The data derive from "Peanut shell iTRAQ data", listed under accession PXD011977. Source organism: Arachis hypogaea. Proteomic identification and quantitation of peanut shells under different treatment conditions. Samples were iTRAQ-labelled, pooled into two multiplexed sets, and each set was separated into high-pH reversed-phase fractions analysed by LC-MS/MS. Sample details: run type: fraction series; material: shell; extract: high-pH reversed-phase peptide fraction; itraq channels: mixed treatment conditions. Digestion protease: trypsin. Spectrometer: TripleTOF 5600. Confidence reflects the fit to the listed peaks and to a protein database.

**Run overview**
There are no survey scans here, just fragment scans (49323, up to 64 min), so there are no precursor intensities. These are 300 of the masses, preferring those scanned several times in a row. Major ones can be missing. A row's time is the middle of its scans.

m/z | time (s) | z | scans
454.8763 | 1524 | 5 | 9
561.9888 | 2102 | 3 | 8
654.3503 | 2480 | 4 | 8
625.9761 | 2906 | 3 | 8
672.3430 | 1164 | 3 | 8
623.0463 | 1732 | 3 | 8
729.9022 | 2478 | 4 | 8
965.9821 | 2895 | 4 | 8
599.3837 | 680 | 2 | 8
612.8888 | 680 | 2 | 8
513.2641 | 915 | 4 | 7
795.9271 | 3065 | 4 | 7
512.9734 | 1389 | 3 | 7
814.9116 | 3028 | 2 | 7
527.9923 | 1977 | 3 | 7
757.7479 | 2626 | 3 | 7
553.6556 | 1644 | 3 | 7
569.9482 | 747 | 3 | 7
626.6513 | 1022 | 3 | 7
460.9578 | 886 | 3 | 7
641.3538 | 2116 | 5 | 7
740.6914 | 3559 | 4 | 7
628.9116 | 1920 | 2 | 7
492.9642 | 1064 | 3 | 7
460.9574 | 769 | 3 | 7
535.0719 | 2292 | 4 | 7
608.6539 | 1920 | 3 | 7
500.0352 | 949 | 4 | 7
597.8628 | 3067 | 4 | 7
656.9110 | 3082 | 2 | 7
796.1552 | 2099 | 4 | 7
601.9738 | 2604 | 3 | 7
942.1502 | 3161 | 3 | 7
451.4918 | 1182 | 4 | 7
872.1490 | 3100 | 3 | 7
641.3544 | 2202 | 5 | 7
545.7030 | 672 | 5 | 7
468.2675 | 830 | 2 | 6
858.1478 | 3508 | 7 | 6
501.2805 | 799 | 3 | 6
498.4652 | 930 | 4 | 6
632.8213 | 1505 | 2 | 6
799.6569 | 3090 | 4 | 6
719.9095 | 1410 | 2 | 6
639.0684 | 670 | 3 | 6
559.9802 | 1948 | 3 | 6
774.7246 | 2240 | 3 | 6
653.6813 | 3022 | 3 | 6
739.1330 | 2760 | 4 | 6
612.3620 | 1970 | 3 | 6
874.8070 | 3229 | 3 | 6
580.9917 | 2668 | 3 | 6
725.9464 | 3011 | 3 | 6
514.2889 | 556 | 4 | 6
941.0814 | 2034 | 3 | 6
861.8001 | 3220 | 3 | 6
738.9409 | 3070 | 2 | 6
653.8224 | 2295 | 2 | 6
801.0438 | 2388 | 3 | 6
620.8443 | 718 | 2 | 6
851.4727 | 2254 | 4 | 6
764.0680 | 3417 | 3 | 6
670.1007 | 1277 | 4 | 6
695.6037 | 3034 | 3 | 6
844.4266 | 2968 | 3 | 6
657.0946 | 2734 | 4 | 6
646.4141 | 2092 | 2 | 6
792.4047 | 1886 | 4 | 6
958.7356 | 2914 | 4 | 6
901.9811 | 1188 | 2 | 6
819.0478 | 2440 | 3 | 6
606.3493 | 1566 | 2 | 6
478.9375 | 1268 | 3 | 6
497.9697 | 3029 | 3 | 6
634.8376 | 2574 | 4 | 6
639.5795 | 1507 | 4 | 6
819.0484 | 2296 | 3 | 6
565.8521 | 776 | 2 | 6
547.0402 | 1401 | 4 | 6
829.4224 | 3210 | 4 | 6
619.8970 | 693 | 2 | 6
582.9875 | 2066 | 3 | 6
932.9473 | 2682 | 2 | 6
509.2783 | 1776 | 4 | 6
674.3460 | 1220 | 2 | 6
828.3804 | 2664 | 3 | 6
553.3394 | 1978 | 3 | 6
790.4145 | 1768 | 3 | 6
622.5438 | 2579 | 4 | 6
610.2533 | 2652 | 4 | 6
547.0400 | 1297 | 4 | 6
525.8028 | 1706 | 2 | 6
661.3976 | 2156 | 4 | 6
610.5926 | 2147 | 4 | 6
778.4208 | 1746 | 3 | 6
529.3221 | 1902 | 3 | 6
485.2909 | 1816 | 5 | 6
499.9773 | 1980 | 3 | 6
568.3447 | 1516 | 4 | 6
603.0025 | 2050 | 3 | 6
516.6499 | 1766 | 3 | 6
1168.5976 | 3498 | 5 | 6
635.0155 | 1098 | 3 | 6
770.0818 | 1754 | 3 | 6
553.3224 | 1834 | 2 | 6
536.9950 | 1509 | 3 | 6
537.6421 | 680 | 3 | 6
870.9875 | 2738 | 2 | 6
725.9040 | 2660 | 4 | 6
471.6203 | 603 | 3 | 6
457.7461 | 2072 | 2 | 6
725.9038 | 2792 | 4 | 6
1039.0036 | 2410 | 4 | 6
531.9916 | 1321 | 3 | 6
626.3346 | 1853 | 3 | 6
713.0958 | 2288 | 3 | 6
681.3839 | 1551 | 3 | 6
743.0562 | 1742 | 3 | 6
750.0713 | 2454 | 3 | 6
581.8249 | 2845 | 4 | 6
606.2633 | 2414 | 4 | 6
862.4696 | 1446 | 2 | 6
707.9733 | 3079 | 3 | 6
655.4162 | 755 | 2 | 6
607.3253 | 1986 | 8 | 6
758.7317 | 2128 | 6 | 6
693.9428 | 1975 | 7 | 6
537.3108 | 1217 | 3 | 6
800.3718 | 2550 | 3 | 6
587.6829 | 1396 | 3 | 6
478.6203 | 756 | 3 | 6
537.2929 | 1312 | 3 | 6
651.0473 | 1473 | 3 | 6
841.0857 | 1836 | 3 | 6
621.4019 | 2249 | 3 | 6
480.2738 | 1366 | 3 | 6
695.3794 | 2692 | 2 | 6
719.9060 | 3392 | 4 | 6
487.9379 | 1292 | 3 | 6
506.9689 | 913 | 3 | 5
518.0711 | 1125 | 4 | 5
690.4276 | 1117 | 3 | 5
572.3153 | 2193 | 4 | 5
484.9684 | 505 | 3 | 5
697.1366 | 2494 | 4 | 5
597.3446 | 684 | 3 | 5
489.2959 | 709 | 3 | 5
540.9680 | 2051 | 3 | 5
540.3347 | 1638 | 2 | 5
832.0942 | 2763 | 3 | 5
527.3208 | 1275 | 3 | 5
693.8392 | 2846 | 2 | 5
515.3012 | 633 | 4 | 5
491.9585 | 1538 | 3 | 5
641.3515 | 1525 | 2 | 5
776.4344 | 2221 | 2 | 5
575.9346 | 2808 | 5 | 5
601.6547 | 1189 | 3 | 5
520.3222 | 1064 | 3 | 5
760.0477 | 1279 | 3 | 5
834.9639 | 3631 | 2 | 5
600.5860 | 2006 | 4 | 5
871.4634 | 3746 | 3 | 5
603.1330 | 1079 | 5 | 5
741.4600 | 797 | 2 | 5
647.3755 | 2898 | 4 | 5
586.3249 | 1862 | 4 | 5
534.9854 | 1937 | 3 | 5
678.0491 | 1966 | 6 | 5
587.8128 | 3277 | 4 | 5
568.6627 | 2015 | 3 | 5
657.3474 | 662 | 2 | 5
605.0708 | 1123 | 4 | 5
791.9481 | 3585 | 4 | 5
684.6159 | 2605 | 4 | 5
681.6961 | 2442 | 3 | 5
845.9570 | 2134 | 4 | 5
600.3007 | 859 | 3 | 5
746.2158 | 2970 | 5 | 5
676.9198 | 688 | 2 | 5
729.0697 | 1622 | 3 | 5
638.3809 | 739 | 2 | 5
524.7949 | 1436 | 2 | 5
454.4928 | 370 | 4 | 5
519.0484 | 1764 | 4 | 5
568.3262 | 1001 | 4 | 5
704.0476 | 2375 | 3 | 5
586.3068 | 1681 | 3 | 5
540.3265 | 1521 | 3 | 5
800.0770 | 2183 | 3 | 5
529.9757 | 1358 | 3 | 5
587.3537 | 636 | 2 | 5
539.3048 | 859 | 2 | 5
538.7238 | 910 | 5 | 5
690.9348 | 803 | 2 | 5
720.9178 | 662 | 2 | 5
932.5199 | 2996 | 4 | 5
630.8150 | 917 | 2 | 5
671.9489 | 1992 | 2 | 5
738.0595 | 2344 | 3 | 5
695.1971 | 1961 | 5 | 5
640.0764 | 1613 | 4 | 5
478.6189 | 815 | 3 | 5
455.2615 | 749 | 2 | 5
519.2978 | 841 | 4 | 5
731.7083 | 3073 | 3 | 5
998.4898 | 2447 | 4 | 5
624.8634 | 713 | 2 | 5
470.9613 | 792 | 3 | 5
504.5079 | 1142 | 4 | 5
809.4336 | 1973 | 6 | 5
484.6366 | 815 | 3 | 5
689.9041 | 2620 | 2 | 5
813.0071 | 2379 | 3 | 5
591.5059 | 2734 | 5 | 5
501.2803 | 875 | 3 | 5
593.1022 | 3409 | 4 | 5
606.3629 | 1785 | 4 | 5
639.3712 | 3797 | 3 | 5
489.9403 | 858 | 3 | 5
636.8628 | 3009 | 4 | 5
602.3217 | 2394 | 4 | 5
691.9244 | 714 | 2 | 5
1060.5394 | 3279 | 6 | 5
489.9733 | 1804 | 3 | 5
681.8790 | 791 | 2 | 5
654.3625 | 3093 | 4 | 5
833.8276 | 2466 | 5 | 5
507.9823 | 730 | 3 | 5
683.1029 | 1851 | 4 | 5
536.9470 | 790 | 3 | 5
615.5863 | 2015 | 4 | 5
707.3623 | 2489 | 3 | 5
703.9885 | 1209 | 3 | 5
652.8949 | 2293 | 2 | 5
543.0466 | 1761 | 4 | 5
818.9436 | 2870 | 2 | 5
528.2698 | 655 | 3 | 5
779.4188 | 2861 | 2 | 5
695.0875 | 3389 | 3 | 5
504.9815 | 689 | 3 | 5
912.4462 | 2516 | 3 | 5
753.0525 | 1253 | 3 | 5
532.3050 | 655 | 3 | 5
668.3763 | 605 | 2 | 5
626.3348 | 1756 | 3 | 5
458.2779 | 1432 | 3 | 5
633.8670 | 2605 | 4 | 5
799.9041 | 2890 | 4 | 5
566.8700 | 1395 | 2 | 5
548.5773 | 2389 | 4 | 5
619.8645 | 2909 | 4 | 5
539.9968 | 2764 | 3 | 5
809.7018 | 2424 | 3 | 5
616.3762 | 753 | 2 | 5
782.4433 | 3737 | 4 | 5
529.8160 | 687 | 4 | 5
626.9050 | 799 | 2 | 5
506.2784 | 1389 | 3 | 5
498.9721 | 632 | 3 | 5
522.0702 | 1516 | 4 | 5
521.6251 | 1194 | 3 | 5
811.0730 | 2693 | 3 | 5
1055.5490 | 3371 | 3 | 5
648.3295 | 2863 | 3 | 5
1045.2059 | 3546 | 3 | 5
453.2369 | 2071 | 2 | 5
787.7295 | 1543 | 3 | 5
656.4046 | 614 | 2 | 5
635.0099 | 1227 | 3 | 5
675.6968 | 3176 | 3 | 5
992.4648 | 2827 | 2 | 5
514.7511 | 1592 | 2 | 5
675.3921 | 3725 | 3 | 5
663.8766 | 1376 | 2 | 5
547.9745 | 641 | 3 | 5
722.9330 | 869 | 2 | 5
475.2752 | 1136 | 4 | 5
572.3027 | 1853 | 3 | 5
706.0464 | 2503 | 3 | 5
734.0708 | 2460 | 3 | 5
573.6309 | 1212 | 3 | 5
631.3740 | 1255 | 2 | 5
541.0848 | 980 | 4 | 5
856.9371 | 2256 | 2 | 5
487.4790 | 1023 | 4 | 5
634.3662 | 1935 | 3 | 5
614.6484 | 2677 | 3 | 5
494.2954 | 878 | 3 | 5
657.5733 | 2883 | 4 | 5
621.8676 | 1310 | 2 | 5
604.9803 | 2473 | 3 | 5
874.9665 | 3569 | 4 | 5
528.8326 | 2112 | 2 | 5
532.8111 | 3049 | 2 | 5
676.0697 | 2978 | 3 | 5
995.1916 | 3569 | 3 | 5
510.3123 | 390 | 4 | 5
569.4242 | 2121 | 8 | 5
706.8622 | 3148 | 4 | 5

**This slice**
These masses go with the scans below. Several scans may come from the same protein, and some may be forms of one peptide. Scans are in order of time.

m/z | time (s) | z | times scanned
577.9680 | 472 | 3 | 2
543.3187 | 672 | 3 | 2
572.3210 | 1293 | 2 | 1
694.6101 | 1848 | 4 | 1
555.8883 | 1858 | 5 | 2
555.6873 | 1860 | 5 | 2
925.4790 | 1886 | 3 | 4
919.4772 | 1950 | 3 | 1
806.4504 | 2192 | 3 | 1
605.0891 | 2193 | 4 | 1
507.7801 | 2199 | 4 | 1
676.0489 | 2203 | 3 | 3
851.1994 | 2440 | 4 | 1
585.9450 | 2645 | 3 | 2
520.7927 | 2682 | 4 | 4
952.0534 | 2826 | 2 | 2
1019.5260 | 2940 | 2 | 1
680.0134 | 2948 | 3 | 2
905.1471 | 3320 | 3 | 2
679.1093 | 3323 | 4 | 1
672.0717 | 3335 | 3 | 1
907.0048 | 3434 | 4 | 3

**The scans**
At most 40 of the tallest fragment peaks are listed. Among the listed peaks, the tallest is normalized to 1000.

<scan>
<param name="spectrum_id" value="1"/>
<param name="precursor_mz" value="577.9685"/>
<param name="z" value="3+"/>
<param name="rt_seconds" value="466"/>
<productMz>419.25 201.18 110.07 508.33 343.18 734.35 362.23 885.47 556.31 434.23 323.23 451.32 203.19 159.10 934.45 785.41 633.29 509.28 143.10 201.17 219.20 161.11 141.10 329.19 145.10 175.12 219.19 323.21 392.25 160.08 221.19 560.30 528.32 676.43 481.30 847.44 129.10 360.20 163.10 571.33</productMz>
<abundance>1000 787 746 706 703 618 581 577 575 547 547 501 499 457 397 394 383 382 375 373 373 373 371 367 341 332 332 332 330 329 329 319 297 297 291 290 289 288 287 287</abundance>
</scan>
Likeliest peptide: [+304.2054]-GGHELSLTTGN[+0.9840]AGGR, high
Identified fragments: H immonium = 110.07; y1 = 175.12; b4²⁺ = 343.18; y4 = 360.20; b1 = 362.23; b2 = 419.25; b6-H2O²⁺ = 434.23; a3 = 528.32; b3 = 556.31; y7 = 633.29; y8 = 734.35; y9 = 847.44; b6 = 885.47; y10 = 934.45

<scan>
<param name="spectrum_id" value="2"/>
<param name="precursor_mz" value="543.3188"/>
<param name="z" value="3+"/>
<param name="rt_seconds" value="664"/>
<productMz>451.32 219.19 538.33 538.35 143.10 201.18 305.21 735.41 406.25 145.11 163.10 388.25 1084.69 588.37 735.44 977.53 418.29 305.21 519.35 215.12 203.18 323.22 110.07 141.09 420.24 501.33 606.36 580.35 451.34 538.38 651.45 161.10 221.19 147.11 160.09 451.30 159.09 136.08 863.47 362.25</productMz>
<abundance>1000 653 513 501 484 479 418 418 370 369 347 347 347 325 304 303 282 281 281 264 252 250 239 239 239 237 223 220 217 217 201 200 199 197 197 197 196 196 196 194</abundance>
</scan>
Likeliest peptide: [+304.2054]-TLSEAGNLSK[+304.2054], high
Identified fragments: whole tag = 305.21; b1 = 406.25; y1 = 451.32; b2-H2O = 501.33; b2 = 519.35; y2 = 538.35; b3-H2O = 588.37; y3 = 651.45; b4 = 735.41; b6 = 863.47; b7 = 977.53

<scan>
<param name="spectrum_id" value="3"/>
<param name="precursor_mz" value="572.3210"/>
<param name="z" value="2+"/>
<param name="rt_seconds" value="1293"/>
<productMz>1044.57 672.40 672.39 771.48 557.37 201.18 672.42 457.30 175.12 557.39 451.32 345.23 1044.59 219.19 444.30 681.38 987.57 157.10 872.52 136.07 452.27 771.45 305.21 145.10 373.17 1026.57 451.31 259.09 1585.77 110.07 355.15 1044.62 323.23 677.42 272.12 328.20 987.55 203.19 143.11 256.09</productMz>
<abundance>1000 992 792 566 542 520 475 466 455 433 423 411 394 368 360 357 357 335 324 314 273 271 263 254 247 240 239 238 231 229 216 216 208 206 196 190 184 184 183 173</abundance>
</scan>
Likeliest peptide: VGDTVDLVGIR, very high
Identified fragments: b2 = 157.10; y1 = 175.12; b3 = 272.12; y3-NH3 = 328.20; y3 = 345.23; b4 = 373.17; y4 = 444.30; y5 = 557.37; y6 = 672.40; y7 = 771.48; y8 = 872.52; y9 = 987.55; y10-H2O = 1026.57; y10 = 1044.57

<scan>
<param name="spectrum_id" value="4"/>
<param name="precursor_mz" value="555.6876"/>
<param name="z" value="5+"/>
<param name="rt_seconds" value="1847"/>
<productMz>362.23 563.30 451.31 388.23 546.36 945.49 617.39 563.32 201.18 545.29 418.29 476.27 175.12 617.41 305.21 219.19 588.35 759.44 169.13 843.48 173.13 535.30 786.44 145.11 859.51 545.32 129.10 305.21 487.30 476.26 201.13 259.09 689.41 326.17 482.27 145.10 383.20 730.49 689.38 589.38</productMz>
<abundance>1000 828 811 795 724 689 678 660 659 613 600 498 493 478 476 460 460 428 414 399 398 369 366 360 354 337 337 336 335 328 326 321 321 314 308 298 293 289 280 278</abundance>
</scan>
Likeliest peptide: [+304.2054]-GNSPVEGVVTLTQDDN[+0.9840]GPTTVNVR, moderate; else [+304.2054]-GNSPVEGVVTLTQDDNGPTTVNVR selected as M+1, very low; else [+304.2054]-GNSPVEGVVTLTQ[+0.9840]DDNGPTTVNVR, very low
Identified fragments, assuming the first: y1 = 175.12; whole tag = 305.21; int. PVE = 326.17; b1 = 362.23; y3 = 388.23; b2 = 476.27; y4 = 487.30; b3-H2O = 545.29; b3 = 563.30; y5 = 588.35; y6 = 689.41; b5 = 759.44; y7 = 786.44; y8 = 843.48; b7 = 945.49

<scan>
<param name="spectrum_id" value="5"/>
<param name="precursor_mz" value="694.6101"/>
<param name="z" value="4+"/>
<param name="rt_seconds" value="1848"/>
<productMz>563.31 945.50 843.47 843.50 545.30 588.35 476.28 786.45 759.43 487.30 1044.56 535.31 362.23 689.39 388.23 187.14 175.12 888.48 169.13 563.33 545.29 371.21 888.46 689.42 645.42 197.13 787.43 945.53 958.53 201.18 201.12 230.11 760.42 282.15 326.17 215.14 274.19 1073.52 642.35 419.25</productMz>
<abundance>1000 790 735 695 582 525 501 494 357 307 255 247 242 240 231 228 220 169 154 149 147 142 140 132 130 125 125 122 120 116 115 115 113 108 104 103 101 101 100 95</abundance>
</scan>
Likeliest peptide: [+304.2054]-GNSPVEGVVTLTQDDN[+0.9840]GPTTVNVR selected as M+1, high
Identified fragments: int. PV-CO = 169.13; y1 = 175.12; int. TL-CO = 187.14; int. PV = 197.13; int. VT = 201.12; int. TL = 215.14; int. TQ = 230.11; y2 = 274.19; int. PVE = 326.17; b1 = 362.23; y3-NH3 = 371.21; y3 = 388.23; b2 = 476.28; y4 = 487.30; a3 = 535.31; b3-H2O = 545.30; b3 = 563.31; y5 = 588.35; b4-H2O = 642.35; y6 = 689.39; b5 = 759.43; y7 = 786.45; y8 = 843.47; b6 = 888.48; b7 = 945.50; b8 = 1044.56; y10 = 1073.52

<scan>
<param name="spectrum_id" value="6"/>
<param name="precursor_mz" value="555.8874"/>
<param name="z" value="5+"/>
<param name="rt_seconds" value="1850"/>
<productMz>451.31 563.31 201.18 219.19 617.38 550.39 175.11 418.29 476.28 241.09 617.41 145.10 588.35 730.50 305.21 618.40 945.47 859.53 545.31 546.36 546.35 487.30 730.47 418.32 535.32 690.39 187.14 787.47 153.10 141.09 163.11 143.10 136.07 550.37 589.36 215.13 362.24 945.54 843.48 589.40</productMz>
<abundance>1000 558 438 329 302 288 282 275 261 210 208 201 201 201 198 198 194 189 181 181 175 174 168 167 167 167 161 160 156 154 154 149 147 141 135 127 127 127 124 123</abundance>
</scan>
Likeliest peptide: [+304.2054]-GNSPVEGVVTLTQDDN[+0.9840]GPTTVNVR selected as M+1, low
Identified fragments: whole tag = 305.21; b1 = 362.24; b2 = 476.28; y4 = 487.30; a3 = 535.32; b3-H2O = 545.31; b3 = 563.31; y5 = 588.35; y8 = 843.48

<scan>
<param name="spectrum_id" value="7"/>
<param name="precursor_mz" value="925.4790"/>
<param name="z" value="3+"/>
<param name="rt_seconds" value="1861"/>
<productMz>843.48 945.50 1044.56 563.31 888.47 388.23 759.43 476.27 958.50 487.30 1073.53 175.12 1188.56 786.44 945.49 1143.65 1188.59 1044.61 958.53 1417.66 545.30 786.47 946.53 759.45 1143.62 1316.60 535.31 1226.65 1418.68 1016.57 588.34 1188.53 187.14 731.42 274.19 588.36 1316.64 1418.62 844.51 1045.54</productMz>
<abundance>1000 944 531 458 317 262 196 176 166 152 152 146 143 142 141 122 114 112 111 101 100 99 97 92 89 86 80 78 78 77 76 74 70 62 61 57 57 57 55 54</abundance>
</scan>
Likeliest peptide: [+304.2054]-GNSPVEGVVTLTQDDN[+0.9840]GPTTVNVR, very high
Identified fragments: y1 = 175.12; y2 = 274.19; y3 = 388.23; b2 = 476.27; y4 = 487.30; a3 = 535.31; b3-H2O = 545.30; b3 = 563.31; y5 = 588.34; b5 = 759.43; y7 = 786.44; y8 = 843.48; b6 = 888.47; b7 = 945.50; y9 = 958.50; a8 = 1016.57; b8 = 1044.56; y10 = 1073.53; b9 = 1143.62; y11 = 1188.56; b10-H2O = 1226.65; y12 = 1316.60; y13 = 1417.66

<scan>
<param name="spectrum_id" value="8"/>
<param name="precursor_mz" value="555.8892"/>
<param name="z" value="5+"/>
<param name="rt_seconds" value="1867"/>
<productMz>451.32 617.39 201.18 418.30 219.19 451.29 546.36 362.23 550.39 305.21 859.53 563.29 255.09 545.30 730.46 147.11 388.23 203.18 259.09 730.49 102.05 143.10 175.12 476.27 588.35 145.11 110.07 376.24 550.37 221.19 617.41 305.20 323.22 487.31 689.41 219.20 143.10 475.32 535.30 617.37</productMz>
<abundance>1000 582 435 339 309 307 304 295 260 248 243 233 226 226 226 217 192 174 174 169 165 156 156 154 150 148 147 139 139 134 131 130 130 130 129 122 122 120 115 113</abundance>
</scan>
Likeliest peptide: [+304.2054]-GNSPVEGVVTLTQDDN[+0.9840]GPTTVNVR selected as M+1, low
Identified fragments: y1 = 175.12; b1 = 362.23; y3 = 388.23; y4 = 487.31; b3-H2O = 545.30; y5 = 588.35; y6 = 689.41

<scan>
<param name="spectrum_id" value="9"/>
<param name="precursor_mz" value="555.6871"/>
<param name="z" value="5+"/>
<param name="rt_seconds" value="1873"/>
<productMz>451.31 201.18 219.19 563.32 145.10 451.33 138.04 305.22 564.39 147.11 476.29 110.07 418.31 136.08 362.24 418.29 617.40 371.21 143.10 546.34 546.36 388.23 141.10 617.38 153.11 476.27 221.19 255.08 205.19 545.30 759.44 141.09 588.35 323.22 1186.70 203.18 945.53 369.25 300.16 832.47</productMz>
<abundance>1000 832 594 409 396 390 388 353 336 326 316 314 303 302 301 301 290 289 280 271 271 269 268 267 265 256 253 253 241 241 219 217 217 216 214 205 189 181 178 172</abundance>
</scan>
The same neutral mass as scan 7, in a different charge state and at about the same time. Recurring here: that scan's b3, b5, y3 and y5.
Likeliest peptide: [+304.2054]-GNSPVEGVVTLTQDDN[+0.9840]GPTTVNVR, low; else [+304.2054]-GNSPVEGVVTLTQDDNGPTTVNVR selected as M+1, very low
Identified fragments, assuming the first: whole tag = 305.22; b1 = 362.24; y3-NH3 = 371.21; y3 = 388.23; b2 = 476.29; b3-H2O = 545.30; b3 = 563.32; y5 = 588.35; b5 = 759.44

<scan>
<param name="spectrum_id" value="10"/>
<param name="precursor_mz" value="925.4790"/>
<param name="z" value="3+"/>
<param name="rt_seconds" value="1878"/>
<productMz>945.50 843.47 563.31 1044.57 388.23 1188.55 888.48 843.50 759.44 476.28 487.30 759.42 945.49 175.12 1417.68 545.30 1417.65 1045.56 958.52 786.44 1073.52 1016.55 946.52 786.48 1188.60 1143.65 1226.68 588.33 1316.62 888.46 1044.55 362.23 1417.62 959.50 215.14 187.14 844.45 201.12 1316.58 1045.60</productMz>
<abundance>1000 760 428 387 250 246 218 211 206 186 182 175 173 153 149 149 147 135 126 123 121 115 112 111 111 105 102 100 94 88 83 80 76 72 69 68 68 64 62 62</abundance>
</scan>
Same precursor as scan 7 and at about the same time. Shared peaks include scan 7's y3, y4, y7, y8, y10, y11, y12 and y13.
Likeliest peptide: [+304.2054]-GNSPVEGVVTLTQDDN[+0.9840]GPTTVNVR, very high
Identified fragments: y1 = 175.12; int. VT = 201.12; b1 = 362.23; y3 = 388.23; b2 = 476.28; y4 = 487.30; b3-H2O = 545.30; b3 = 563.31; b5 = 759.44; y7 = 786.44; y8 = 843.47; b6 = 888.48; b7 = 945.49; b8 = 1044.57; y10 = 1073.52; b9 = 1143.65; y11 = 1188.55; b10-H2O = 1226.68; y12 = 1316.62; y13 = 1417.65

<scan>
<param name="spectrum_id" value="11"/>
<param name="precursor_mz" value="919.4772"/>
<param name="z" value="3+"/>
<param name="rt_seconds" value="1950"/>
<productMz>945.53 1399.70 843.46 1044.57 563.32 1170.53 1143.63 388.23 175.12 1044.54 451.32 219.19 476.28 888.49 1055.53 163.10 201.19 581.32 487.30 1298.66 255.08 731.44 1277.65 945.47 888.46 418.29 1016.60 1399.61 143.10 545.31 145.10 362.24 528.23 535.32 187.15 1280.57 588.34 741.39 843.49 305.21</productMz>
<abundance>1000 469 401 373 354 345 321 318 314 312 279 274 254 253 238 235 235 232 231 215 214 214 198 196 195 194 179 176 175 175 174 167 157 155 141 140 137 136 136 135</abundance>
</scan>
Likeliest peptide: [+304.2054]-GNSPVEGVVTLTQDDN[-17.0265]GPTTVNVR, very low
Identified fragments: y1 = 175.12; y3 = 388.23; b2 = 476.28; y4 = 487.30; a3 = 535.32; b3 = 563.32; y5 = 588.34; y8 = 843.46; b6 = 888.46; b8 = 1044.57; b9 = 1143.63; y11 = 1170.53; y12-H2O = 1280.57

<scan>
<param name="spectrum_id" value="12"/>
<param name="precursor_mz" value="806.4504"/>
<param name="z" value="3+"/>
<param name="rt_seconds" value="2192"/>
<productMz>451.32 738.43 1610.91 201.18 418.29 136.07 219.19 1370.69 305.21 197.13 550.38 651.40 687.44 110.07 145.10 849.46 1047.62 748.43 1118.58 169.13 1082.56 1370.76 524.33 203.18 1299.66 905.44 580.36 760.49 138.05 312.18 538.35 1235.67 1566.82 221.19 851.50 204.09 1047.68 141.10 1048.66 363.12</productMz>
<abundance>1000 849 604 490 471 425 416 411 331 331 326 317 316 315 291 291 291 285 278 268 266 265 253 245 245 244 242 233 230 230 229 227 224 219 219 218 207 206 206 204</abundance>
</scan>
Likeliest peptide: [+304.2054]-IHFM[+15.9949]LSSYAPVISAEK[+304.2054], very high
Identified fragments: H immonium = 110.07; Y immonium = 136.07; int. PV-CO = 169.13; int. PV = 197.13; b1 = 418.29; y1 = 451.32; y7²⁺ = 524.33; y2 = 580.36; y3 = 651.40; y4 = 738.43; b4 = 849.46; y5 = 851.50; y7 = 1047.62; b7-H2O = 1118.58; b8-CH4SO = 1235.67; b8 = 1299.66; b9 = 1370.69; b11 = 1566.82

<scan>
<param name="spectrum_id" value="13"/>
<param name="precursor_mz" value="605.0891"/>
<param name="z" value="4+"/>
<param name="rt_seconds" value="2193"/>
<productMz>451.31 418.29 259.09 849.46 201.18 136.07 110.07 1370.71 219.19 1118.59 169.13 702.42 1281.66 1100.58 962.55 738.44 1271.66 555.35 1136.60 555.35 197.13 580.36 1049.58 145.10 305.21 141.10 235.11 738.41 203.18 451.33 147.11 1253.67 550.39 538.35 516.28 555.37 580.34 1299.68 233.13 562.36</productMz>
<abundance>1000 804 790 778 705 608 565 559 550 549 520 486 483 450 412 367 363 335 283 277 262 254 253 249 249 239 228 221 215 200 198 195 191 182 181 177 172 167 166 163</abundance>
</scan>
The same neutral mass as scan 12, at another charge and at about the same time. Shared peaks include that scan's b1, b4, b8, b9, y1, y2 and y4.
Likeliest peptide: [+304.2054]-IHFM[+15.9949]LSSYAPVISAEK[+304.2054], very high
Identified fragments: H immonium = 110.07; Y immonium = 136.07; int. PV-CO = 169.13; int. PV = 197.13; b1 = 418.29; y1 = 451.31; b6-H2O²⁺ = 516.28; b2 = 555.35; y2-H2O = 562.36; y2 = 580.36; b3 = 702.42; y4 = 738.44; b4 = 849.46; b5 = 962.55; b6 = 1049.58; b7-H2O = 1118.59; b7 = 1136.60; b8-H2O = 1281.66; b8 = 1299.68; b9 = 1370.71

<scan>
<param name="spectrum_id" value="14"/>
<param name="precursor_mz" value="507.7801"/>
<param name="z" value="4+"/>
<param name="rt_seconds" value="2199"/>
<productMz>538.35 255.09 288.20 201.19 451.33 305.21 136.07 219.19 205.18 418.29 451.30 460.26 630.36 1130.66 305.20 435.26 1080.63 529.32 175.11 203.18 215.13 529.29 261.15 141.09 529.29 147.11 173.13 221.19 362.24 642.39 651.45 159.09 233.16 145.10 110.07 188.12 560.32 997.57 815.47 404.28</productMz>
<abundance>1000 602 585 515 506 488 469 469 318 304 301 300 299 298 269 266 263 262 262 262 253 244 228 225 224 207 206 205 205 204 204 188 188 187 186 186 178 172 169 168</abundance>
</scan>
Likeliest peptide: [+304.2054]-SHIVQQTIGQ[+0.9840]AVGDLR selected as M+1, very low; else [+304.2054]-SHIVQQ[+0.9840]TIGQAVGDLR selected as M+1, very low; else [+304.2054]-SHIVQQ[+0.9840]TIGQ[+0.9840]AVGDLR, very low
Identified fragments, assuming the first: H immonium = 110.07; y2 = 288.20; whole tag = 305.21; b5²⁺ = 435.26; y4 = 460.26; b2 = 529.29; y6 = 630.36; b3 = 642.39; b6 = 997.57; b7-H2O = 1080.63

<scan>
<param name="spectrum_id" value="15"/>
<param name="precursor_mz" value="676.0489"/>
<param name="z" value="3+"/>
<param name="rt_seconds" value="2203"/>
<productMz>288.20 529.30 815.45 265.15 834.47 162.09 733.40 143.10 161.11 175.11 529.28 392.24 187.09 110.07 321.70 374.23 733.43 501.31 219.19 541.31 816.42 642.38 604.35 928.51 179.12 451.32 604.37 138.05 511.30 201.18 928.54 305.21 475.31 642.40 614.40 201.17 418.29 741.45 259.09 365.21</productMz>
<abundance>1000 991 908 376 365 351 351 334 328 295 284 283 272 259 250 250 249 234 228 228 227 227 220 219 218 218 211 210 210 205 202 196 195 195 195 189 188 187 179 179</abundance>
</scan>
Likeliest peptide: [+304.2054]-SHIVQQTIGQAVGDLR, high
Identified fragments: H immonium = 110.07; y1 = 175.11; b2²⁺ = 265.15; y2 = 288.20; whole tag = 305.21; b3²⁺ = 321.70; b1 = 392.24; a2 = 501.31; b2-H2O = 511.30; b2 = 529.30; y5-H2O = 541.31; a3 = 614.40; b3 = 642.38; b4 = 741.45; y8 = 815.45; y9 = 928.51

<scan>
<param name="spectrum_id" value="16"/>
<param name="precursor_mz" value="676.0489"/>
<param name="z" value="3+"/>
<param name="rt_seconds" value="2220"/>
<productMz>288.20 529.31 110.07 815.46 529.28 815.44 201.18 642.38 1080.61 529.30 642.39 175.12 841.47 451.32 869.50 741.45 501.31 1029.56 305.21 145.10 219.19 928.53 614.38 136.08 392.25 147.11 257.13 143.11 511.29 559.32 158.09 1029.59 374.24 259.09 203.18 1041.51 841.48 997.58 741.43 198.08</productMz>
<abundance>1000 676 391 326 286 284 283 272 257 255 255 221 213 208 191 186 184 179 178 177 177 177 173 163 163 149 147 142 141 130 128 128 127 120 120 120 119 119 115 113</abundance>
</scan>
Same precursor as scan 15 and at about the same time. Recurring here: that scan's b1, b2, b3, b4, y1, y2 and y8.
Likeliest peptide: [+304.2054]-SHIVQQTIGQAVGDLR, very high
Identified fragments: H immonium = 110.07; y1-NH3 = 158.09; y1 = 175.12; y2 = 288.20; b1 = 392.25; a2 = 501.31; b2-H2O = 511.29; b2 = 529.30; y5 = 559.32; a3 = 614.38; b3 = 642.39; b4 = 741.45; y8 = 815.44; b5 = 869.50; y9 = 928.53; b6 = 997.58; y10 = 1029.56; b7-H2O = 1080.61

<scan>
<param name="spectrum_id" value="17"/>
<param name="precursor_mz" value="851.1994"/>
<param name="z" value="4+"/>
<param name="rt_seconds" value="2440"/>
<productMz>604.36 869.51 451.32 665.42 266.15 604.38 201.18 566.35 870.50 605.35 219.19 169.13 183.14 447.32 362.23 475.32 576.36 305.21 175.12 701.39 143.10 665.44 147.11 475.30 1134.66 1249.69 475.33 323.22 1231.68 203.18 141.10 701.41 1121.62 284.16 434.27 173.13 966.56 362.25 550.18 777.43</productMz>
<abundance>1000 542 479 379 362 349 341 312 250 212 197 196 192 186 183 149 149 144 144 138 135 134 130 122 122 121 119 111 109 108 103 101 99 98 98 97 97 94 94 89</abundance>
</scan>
Likeliest peptide: [+304.2054]-GLEPPAPVSLDN[+0.9840]GFDPIQQGGENVVDK[+304.2054], moderate; else [+304.2054]-GLEPPAPVSLDNGFDPIQQGGENVVDK[+304.2054] selected as M+1, very low
Identified fragments, assuming the first: b1 = 362.23; a2 = 447.32; y1 = 451.32; b2 = 475.32; y2 = 566.35; a3 = 576.36; b3 = 604.36; y3 = 665.42; b4 = 701.41; b6 = 869.51; b7 = 966.56; y8 = 1121.62; b9-H2O = 1134.66; y9-H2O = 1231.68; y9 = 1249.69

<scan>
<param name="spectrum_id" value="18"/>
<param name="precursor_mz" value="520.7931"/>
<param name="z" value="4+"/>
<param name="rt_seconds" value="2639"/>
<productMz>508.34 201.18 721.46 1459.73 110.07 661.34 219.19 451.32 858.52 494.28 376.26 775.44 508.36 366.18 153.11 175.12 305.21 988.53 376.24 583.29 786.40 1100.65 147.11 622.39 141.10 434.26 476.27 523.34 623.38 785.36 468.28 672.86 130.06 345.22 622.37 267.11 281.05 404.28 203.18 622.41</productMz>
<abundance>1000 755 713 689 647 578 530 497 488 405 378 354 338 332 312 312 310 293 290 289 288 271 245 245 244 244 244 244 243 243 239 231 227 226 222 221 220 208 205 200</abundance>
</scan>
Likeliest peptide: [+304.2054]-AFVVHELEDDLGK[+304.2054], very high
Identified fragments: H immonium = 110.07; whole tag = 305.21; y1 = 451.32; b6²⁺ = 494.28; y2 = 508.34; b3 = 622.39; b9²⁺ = 672.86; b4 = 721.46; b5 = 858.52; b7 = 1100.65; b10 = 1459.73

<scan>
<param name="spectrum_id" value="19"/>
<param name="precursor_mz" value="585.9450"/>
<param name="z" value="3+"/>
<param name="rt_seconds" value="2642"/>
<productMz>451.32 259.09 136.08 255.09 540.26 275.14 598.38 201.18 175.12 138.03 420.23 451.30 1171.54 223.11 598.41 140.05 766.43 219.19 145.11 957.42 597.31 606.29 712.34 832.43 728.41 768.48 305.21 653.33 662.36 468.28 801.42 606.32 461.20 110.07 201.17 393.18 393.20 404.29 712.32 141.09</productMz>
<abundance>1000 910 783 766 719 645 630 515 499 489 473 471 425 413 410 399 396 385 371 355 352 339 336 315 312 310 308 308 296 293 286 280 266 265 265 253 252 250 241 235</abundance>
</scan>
Likeliest peptide: [+304.2054]-YEDEDFLFSMR, very high
Identified fragments: Y immonium = 136.08; y1 = 175.12; whole tag = 305.21; y3 = 393.18; b1 = 468.28; y4 = 540.26; b2 = 597.31; b3 = 712.34

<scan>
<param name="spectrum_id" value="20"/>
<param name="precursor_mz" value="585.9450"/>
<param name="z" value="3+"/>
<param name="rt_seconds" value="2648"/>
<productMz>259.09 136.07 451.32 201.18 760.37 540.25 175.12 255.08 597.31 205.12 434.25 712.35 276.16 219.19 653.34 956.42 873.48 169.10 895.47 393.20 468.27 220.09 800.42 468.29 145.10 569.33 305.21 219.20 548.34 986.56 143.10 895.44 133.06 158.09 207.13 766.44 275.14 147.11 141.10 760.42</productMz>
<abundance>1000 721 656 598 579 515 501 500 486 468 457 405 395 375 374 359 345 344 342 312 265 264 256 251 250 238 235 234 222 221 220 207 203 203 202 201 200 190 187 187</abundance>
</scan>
Same precursor as scan 19 and at about the same time. Shared peaks include that scan's b1, b2, b3, y1 and y4.
Likeliest peptide: [+304.2054]-YEDEDFLFSMR, very high
Identified fragments: Y immonium = 136.07; y1-NH3 = 158.09; y1 = 175.12; whole tag = 305.21; b1 = 468.27; y4 = 540.25; a2 = 569.33; b2 = 597.31; y5 = 653.34; b3 = 712.35; y6 = 800.42; b5 = 956.42

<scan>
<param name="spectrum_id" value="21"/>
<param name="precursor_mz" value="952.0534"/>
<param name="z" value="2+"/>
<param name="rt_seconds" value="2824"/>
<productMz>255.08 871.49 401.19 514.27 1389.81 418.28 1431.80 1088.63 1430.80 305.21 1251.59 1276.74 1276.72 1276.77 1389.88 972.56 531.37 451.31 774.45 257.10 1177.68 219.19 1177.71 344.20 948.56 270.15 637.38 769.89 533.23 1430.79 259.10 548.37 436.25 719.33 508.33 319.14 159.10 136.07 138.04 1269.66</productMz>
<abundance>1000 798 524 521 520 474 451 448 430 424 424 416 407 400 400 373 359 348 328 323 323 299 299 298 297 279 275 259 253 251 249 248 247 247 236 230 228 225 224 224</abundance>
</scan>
Likeliest peptide: no peptide assigned

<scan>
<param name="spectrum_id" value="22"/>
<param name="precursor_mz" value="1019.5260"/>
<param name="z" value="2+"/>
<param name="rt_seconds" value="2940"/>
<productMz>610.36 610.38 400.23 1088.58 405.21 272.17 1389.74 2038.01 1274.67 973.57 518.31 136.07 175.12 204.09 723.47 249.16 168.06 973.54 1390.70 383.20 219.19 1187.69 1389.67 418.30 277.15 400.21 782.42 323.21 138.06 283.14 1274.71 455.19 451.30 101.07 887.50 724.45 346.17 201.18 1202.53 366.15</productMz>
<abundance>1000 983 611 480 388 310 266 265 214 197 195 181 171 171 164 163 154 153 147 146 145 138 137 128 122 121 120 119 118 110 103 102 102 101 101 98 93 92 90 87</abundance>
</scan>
Likeliest peptide: IYQLMDSVDSYIPIPQR, very high
Identified fragments: Y immonium = 136.07; y1 = 175.12; a2 = 249.16; b2 = 277.15; y3-NH3 = 383.20; y3 = 400.23; b3 = 405.21; y5 = 610.36; y8 = 973.54; y9 = 1088.58; y11 = 1274.67; y12 = 1389.67; p = 2038.01

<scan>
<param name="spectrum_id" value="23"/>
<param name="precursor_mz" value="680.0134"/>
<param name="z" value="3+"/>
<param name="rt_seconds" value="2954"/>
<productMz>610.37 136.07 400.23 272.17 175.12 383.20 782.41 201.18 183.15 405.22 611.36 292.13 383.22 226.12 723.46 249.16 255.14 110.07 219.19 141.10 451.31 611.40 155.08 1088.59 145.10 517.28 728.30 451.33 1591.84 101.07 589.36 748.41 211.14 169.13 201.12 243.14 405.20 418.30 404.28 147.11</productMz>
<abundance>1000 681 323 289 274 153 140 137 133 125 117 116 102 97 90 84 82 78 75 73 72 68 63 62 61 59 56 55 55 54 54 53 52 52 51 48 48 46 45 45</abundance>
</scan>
Same neutral mass as scan 22, at another charge and at about the same time. Shared peaks include scan 22's b3, y1, y3, y5 and y9.
Likeliest peptide: IYQLMDSVDSYIPIPQR, high
Identified fragments: Q immonium = 101.07; Y immonium = 136.07; y1 = 175.12; a2 = 249.16; int. YQ = 292.13; y3 = 400.23; b3 = 405.22; y5 = 610.37; y6 = 723.46; y9 = 1088.59

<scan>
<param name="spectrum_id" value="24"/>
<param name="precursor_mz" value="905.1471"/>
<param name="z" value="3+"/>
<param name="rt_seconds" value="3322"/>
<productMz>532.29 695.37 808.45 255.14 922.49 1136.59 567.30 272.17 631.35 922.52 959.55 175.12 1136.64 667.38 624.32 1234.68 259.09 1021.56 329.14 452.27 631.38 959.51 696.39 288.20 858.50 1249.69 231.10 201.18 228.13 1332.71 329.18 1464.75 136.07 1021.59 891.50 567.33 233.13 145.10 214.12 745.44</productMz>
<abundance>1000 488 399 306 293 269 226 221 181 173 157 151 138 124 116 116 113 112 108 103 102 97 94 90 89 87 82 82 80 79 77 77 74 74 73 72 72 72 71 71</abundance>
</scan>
Likeliest peptide: [+304.2054]-FDGAINVDITEFQTNLVPYPR, very high
Identified fragments: y1 = 175.12; int. NV = 214.12; int. IN = 228.13; int. TE = 231.10; y2-NH3 = 255.14; y2 = 272.17; int. NVD = 329.14; int. TNL = 329.18; b1 = 452.27; y4 = 532.29; b2 = 567.30; b3 = 624.32; y5 = 631.35; b4 = 695.37; b5 = 808.45; y7 = 858.50; b6 = 922.49; y8 = 959.51; b7 = 1021.56; b8 = 1136.59; y10 = 1234.68; b9 = 1249.69; b10-H2O = 1332.71; y12 = 1464.75

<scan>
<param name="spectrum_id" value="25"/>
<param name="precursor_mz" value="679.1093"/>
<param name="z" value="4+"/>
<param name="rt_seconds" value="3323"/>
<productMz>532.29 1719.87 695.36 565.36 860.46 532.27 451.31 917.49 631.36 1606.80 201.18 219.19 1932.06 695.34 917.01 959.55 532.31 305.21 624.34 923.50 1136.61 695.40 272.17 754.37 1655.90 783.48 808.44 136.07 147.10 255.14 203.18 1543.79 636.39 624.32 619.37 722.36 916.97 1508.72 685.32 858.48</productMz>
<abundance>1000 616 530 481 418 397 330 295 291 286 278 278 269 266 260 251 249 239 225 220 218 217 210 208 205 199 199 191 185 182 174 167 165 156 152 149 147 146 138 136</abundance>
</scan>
Same neutral mass as scan 24, in a different charge state and at about the same time. Shared peaks include that scan's b3, b4, b5, b8, y2, y4, y5 and y7.
Likeliest peptide: [+304.2054]-FDGAINVDITEFQTNLVPYPR, high
Identified fragments: y2-NH3 = 255.14; y2 = 272.17; y4 = 532.29; b3 = 624.34; y5 = 631.36; b4 = 695.36; b5 = 808.44; y7 = 858.48; b8 = 1136.61

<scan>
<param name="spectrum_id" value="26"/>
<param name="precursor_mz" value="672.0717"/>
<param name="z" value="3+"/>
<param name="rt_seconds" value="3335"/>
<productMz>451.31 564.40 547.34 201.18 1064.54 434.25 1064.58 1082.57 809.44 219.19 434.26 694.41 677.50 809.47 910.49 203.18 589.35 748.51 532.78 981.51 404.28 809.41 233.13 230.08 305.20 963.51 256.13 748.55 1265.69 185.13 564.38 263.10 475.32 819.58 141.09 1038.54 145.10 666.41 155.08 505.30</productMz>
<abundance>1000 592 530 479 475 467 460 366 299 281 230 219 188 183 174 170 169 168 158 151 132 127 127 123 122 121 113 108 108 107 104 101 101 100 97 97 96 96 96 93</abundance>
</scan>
Likeliest peptide: [+304.2054]-ELFDTATLAALLK[+304.2054], very high
Identified fragments: int. LA = 185.13; b1 = 434.26; y1 = 451.31; b2 = 547.34; y2 = 564.40; a3 = 666.41; b3 = 694.41; y4 = 748.51; b4 = 809.44; y5 = 819.58; b5 = 910.49; b6-H2O = 963.51; b6 = 981.51; b7-H2O = 1064.54; b7 = 1082.57

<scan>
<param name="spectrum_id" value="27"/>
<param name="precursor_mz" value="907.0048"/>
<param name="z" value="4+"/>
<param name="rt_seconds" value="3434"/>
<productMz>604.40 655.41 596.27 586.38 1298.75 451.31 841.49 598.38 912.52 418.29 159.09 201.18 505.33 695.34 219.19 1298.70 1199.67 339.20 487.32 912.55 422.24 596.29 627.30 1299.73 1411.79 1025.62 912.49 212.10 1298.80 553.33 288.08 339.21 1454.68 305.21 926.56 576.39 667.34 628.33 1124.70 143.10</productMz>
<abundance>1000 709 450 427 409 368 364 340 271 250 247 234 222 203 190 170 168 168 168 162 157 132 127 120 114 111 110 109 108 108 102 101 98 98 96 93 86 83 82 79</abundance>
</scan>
Likeliest peptide: [+304.2054]-ISVPPQTGDVPLQTLYSLNGDVIAWGFK[+304.2054] selected as M+1, low; else [+304.2054]-ISVPPQTGDVPLQTLYSLN[+0.9840]GDVIAWGFK[+304.2054], very low
Identified fragments, assuming the first: W immonium = 159.09; b1 = 418.29; int. VPPQ = 422.24; y1 = 451.31; b2-H2O = 487.32; b2 = 505.33; int. PLQTL = 553.33; a3 = 576.39; b3-H2O = 586.38; int. PPQTGD = 596.27; y2 = 598.38; b3 = 604.40; y3 = 655.41; y4 = 841.49; y5 = 912.52; b6 = 926.56; y6 = 1025.62; y7 = 1124.70; b9 = 1199.67; b10 = 1298.75

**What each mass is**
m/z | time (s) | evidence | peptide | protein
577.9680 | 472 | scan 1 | [+304.2054]-GGHELSLTTGN[+0.9840]AGGR | Superoxide dismutase [Cu-Zn] (A0A445E4U2)
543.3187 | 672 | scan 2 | [+304.2054]-TLSEAGNLSK[+304.2054] | AIG1-type G domain-containing protein (A0A444ZX02)
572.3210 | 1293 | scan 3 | VGDTVDLVGIR | Elongation factor Tu (A0A445AB33)
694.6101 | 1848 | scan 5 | [+304.2054]-GNSPVEGVVTLTQDDN[+0.9840]GPTTVNVR selected as M+1 | Superoxide dismutase [Cu-Zn] (A0A445E4U2)
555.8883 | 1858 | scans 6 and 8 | [+304.2054]-GNSPVEGVVTLTQDDN[+0.9840]GPTTVNVR selected as M+1 (only a guess) | Superoxide dismutase [Cu-Zn] (A0A445E4U2), if the peptide is right
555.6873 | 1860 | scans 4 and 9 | [+304.2054]-GNSPVEGVVTLTQDDN[+0.9840]GPTTVNVR (uncertain) | Superoxide dismutase [Cu-Zn] (A0A445E4U2)
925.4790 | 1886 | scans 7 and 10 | [+304.2054]-GNSPVEGVVTLTQDDN[+0.9840]GPTTVNVR | Superoxide dismutase [Cu-Zn] (A0A445E4U2)
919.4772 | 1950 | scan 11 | [+304.2054]-GNSPVEGVVTLTQDDN[-17.0265]GPTTVNVR (only a guess) | Superoxide dismutase [Cu-Zn] (A0A445E4U2), if the peptide is right
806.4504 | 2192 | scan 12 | [+304.2054]-IHFM[+15.9949]LSSYAPVISAEK[+304.2054] | Tubulin alpha chain (A0A445BU13)
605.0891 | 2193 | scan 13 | [+304.2054]-IHFM[+15.9949]LSSYAPVISAEK[+304.2054] | Tubulin alpha chain (A0A445BU13)
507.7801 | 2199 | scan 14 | [+304.2054]-SHIVQQTIGQ[+0.9840]AVGDLR selected as M+1 (only a guess) | AIG1-type G domain-containing protein (A0A444ZX02), if the peptide is right
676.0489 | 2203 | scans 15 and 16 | [+304.2054]-SHIVQQTIGQAVGDLR | AIG1-type G domain-containing protein (A0A444ZX02)
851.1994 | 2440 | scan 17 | [+304.2054]-GLEPPAPVSLDN[+0.9840]GFDPIQQGGENVVDK[+304.2054] (uncertain) | AIG1-type G domain-containing protein (A0A444ZX02)
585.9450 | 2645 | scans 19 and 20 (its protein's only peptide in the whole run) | [+304.2054]-YEDEDFLFSMR | Nucleoporin Nup133/Nup155-like N-terminal domain-containing protein (A0A445C2T7) (rests on one peptide)
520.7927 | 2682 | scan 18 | [+304.2054]-AFVVHELEDDLGK[+304.2054] | Superoxide dismutase [Cu-Zn] (A0A445E4U2)
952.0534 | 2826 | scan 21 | unknown | -
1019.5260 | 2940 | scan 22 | IYQLMDSVDSYIPIPQR | Elongation factor Tu (A0A445AB33)
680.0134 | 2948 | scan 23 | IYQLMDSVDSYIPIPQR | Elongation factor Tu (A0A445AB33)
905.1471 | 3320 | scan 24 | [+304.2054]-FDGAINVDITEFQTNLVPYPR | a variant or close relative of Tubulin alpha chain (A0A445BU13)
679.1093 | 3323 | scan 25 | [+304.2054]-FDGAINVDITEFQTNLVPYPR | a variant or close relative of Tubulin alpha chain (A0A445BU13)
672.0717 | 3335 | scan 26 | [+304.2054]-ELFDTATLAALLK[+304.2054] | AIG1-type G domain-containing protein (A0A444ZX02)
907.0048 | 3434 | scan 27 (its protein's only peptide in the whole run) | [+304.2054]-ISVPPQTGDVPLQTLYSLNGDVIAWGFK[+304.2054] selected as M+1 (only a guess) | DUF642 domain-containing protein (A0A444Y1E4), if the peptide is right (rests on one peptide)

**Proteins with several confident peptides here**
- Scans 1, 4, 5, 7, 10 and 18: 3 peptides of Superoxide dismutase [Cu-Zn] (Ahy_A03g016970, A0A445E4U2). These scans cover residues 64-87 and 169-196 of its 207 residues. Scans 6, 8, 9 and 11 may belong here too.
- Scans 2, 15, 16, 17 and 26: 4 peptides of AIG1-type G domain-containing protein (Ahy_B03g063372, A0A444ZX02). These scans cover residues 274-300, 420-432, 724-739 and 787-796 of its 1219 residues. Scan 14 may belong here too.
- Scans 3, 22 and 23: 2 peptides of Elongation factor Tu (Ahy_B03g068713, A0A445AB33). These scans cover residues 279-295 and 329-339 of its 489 residues.
- Scans 12, 13, 24 and 25: 2 peptides of Tubulin alpha chain (Ahy_A07g033303, A0A445BU13) or of its close relatives.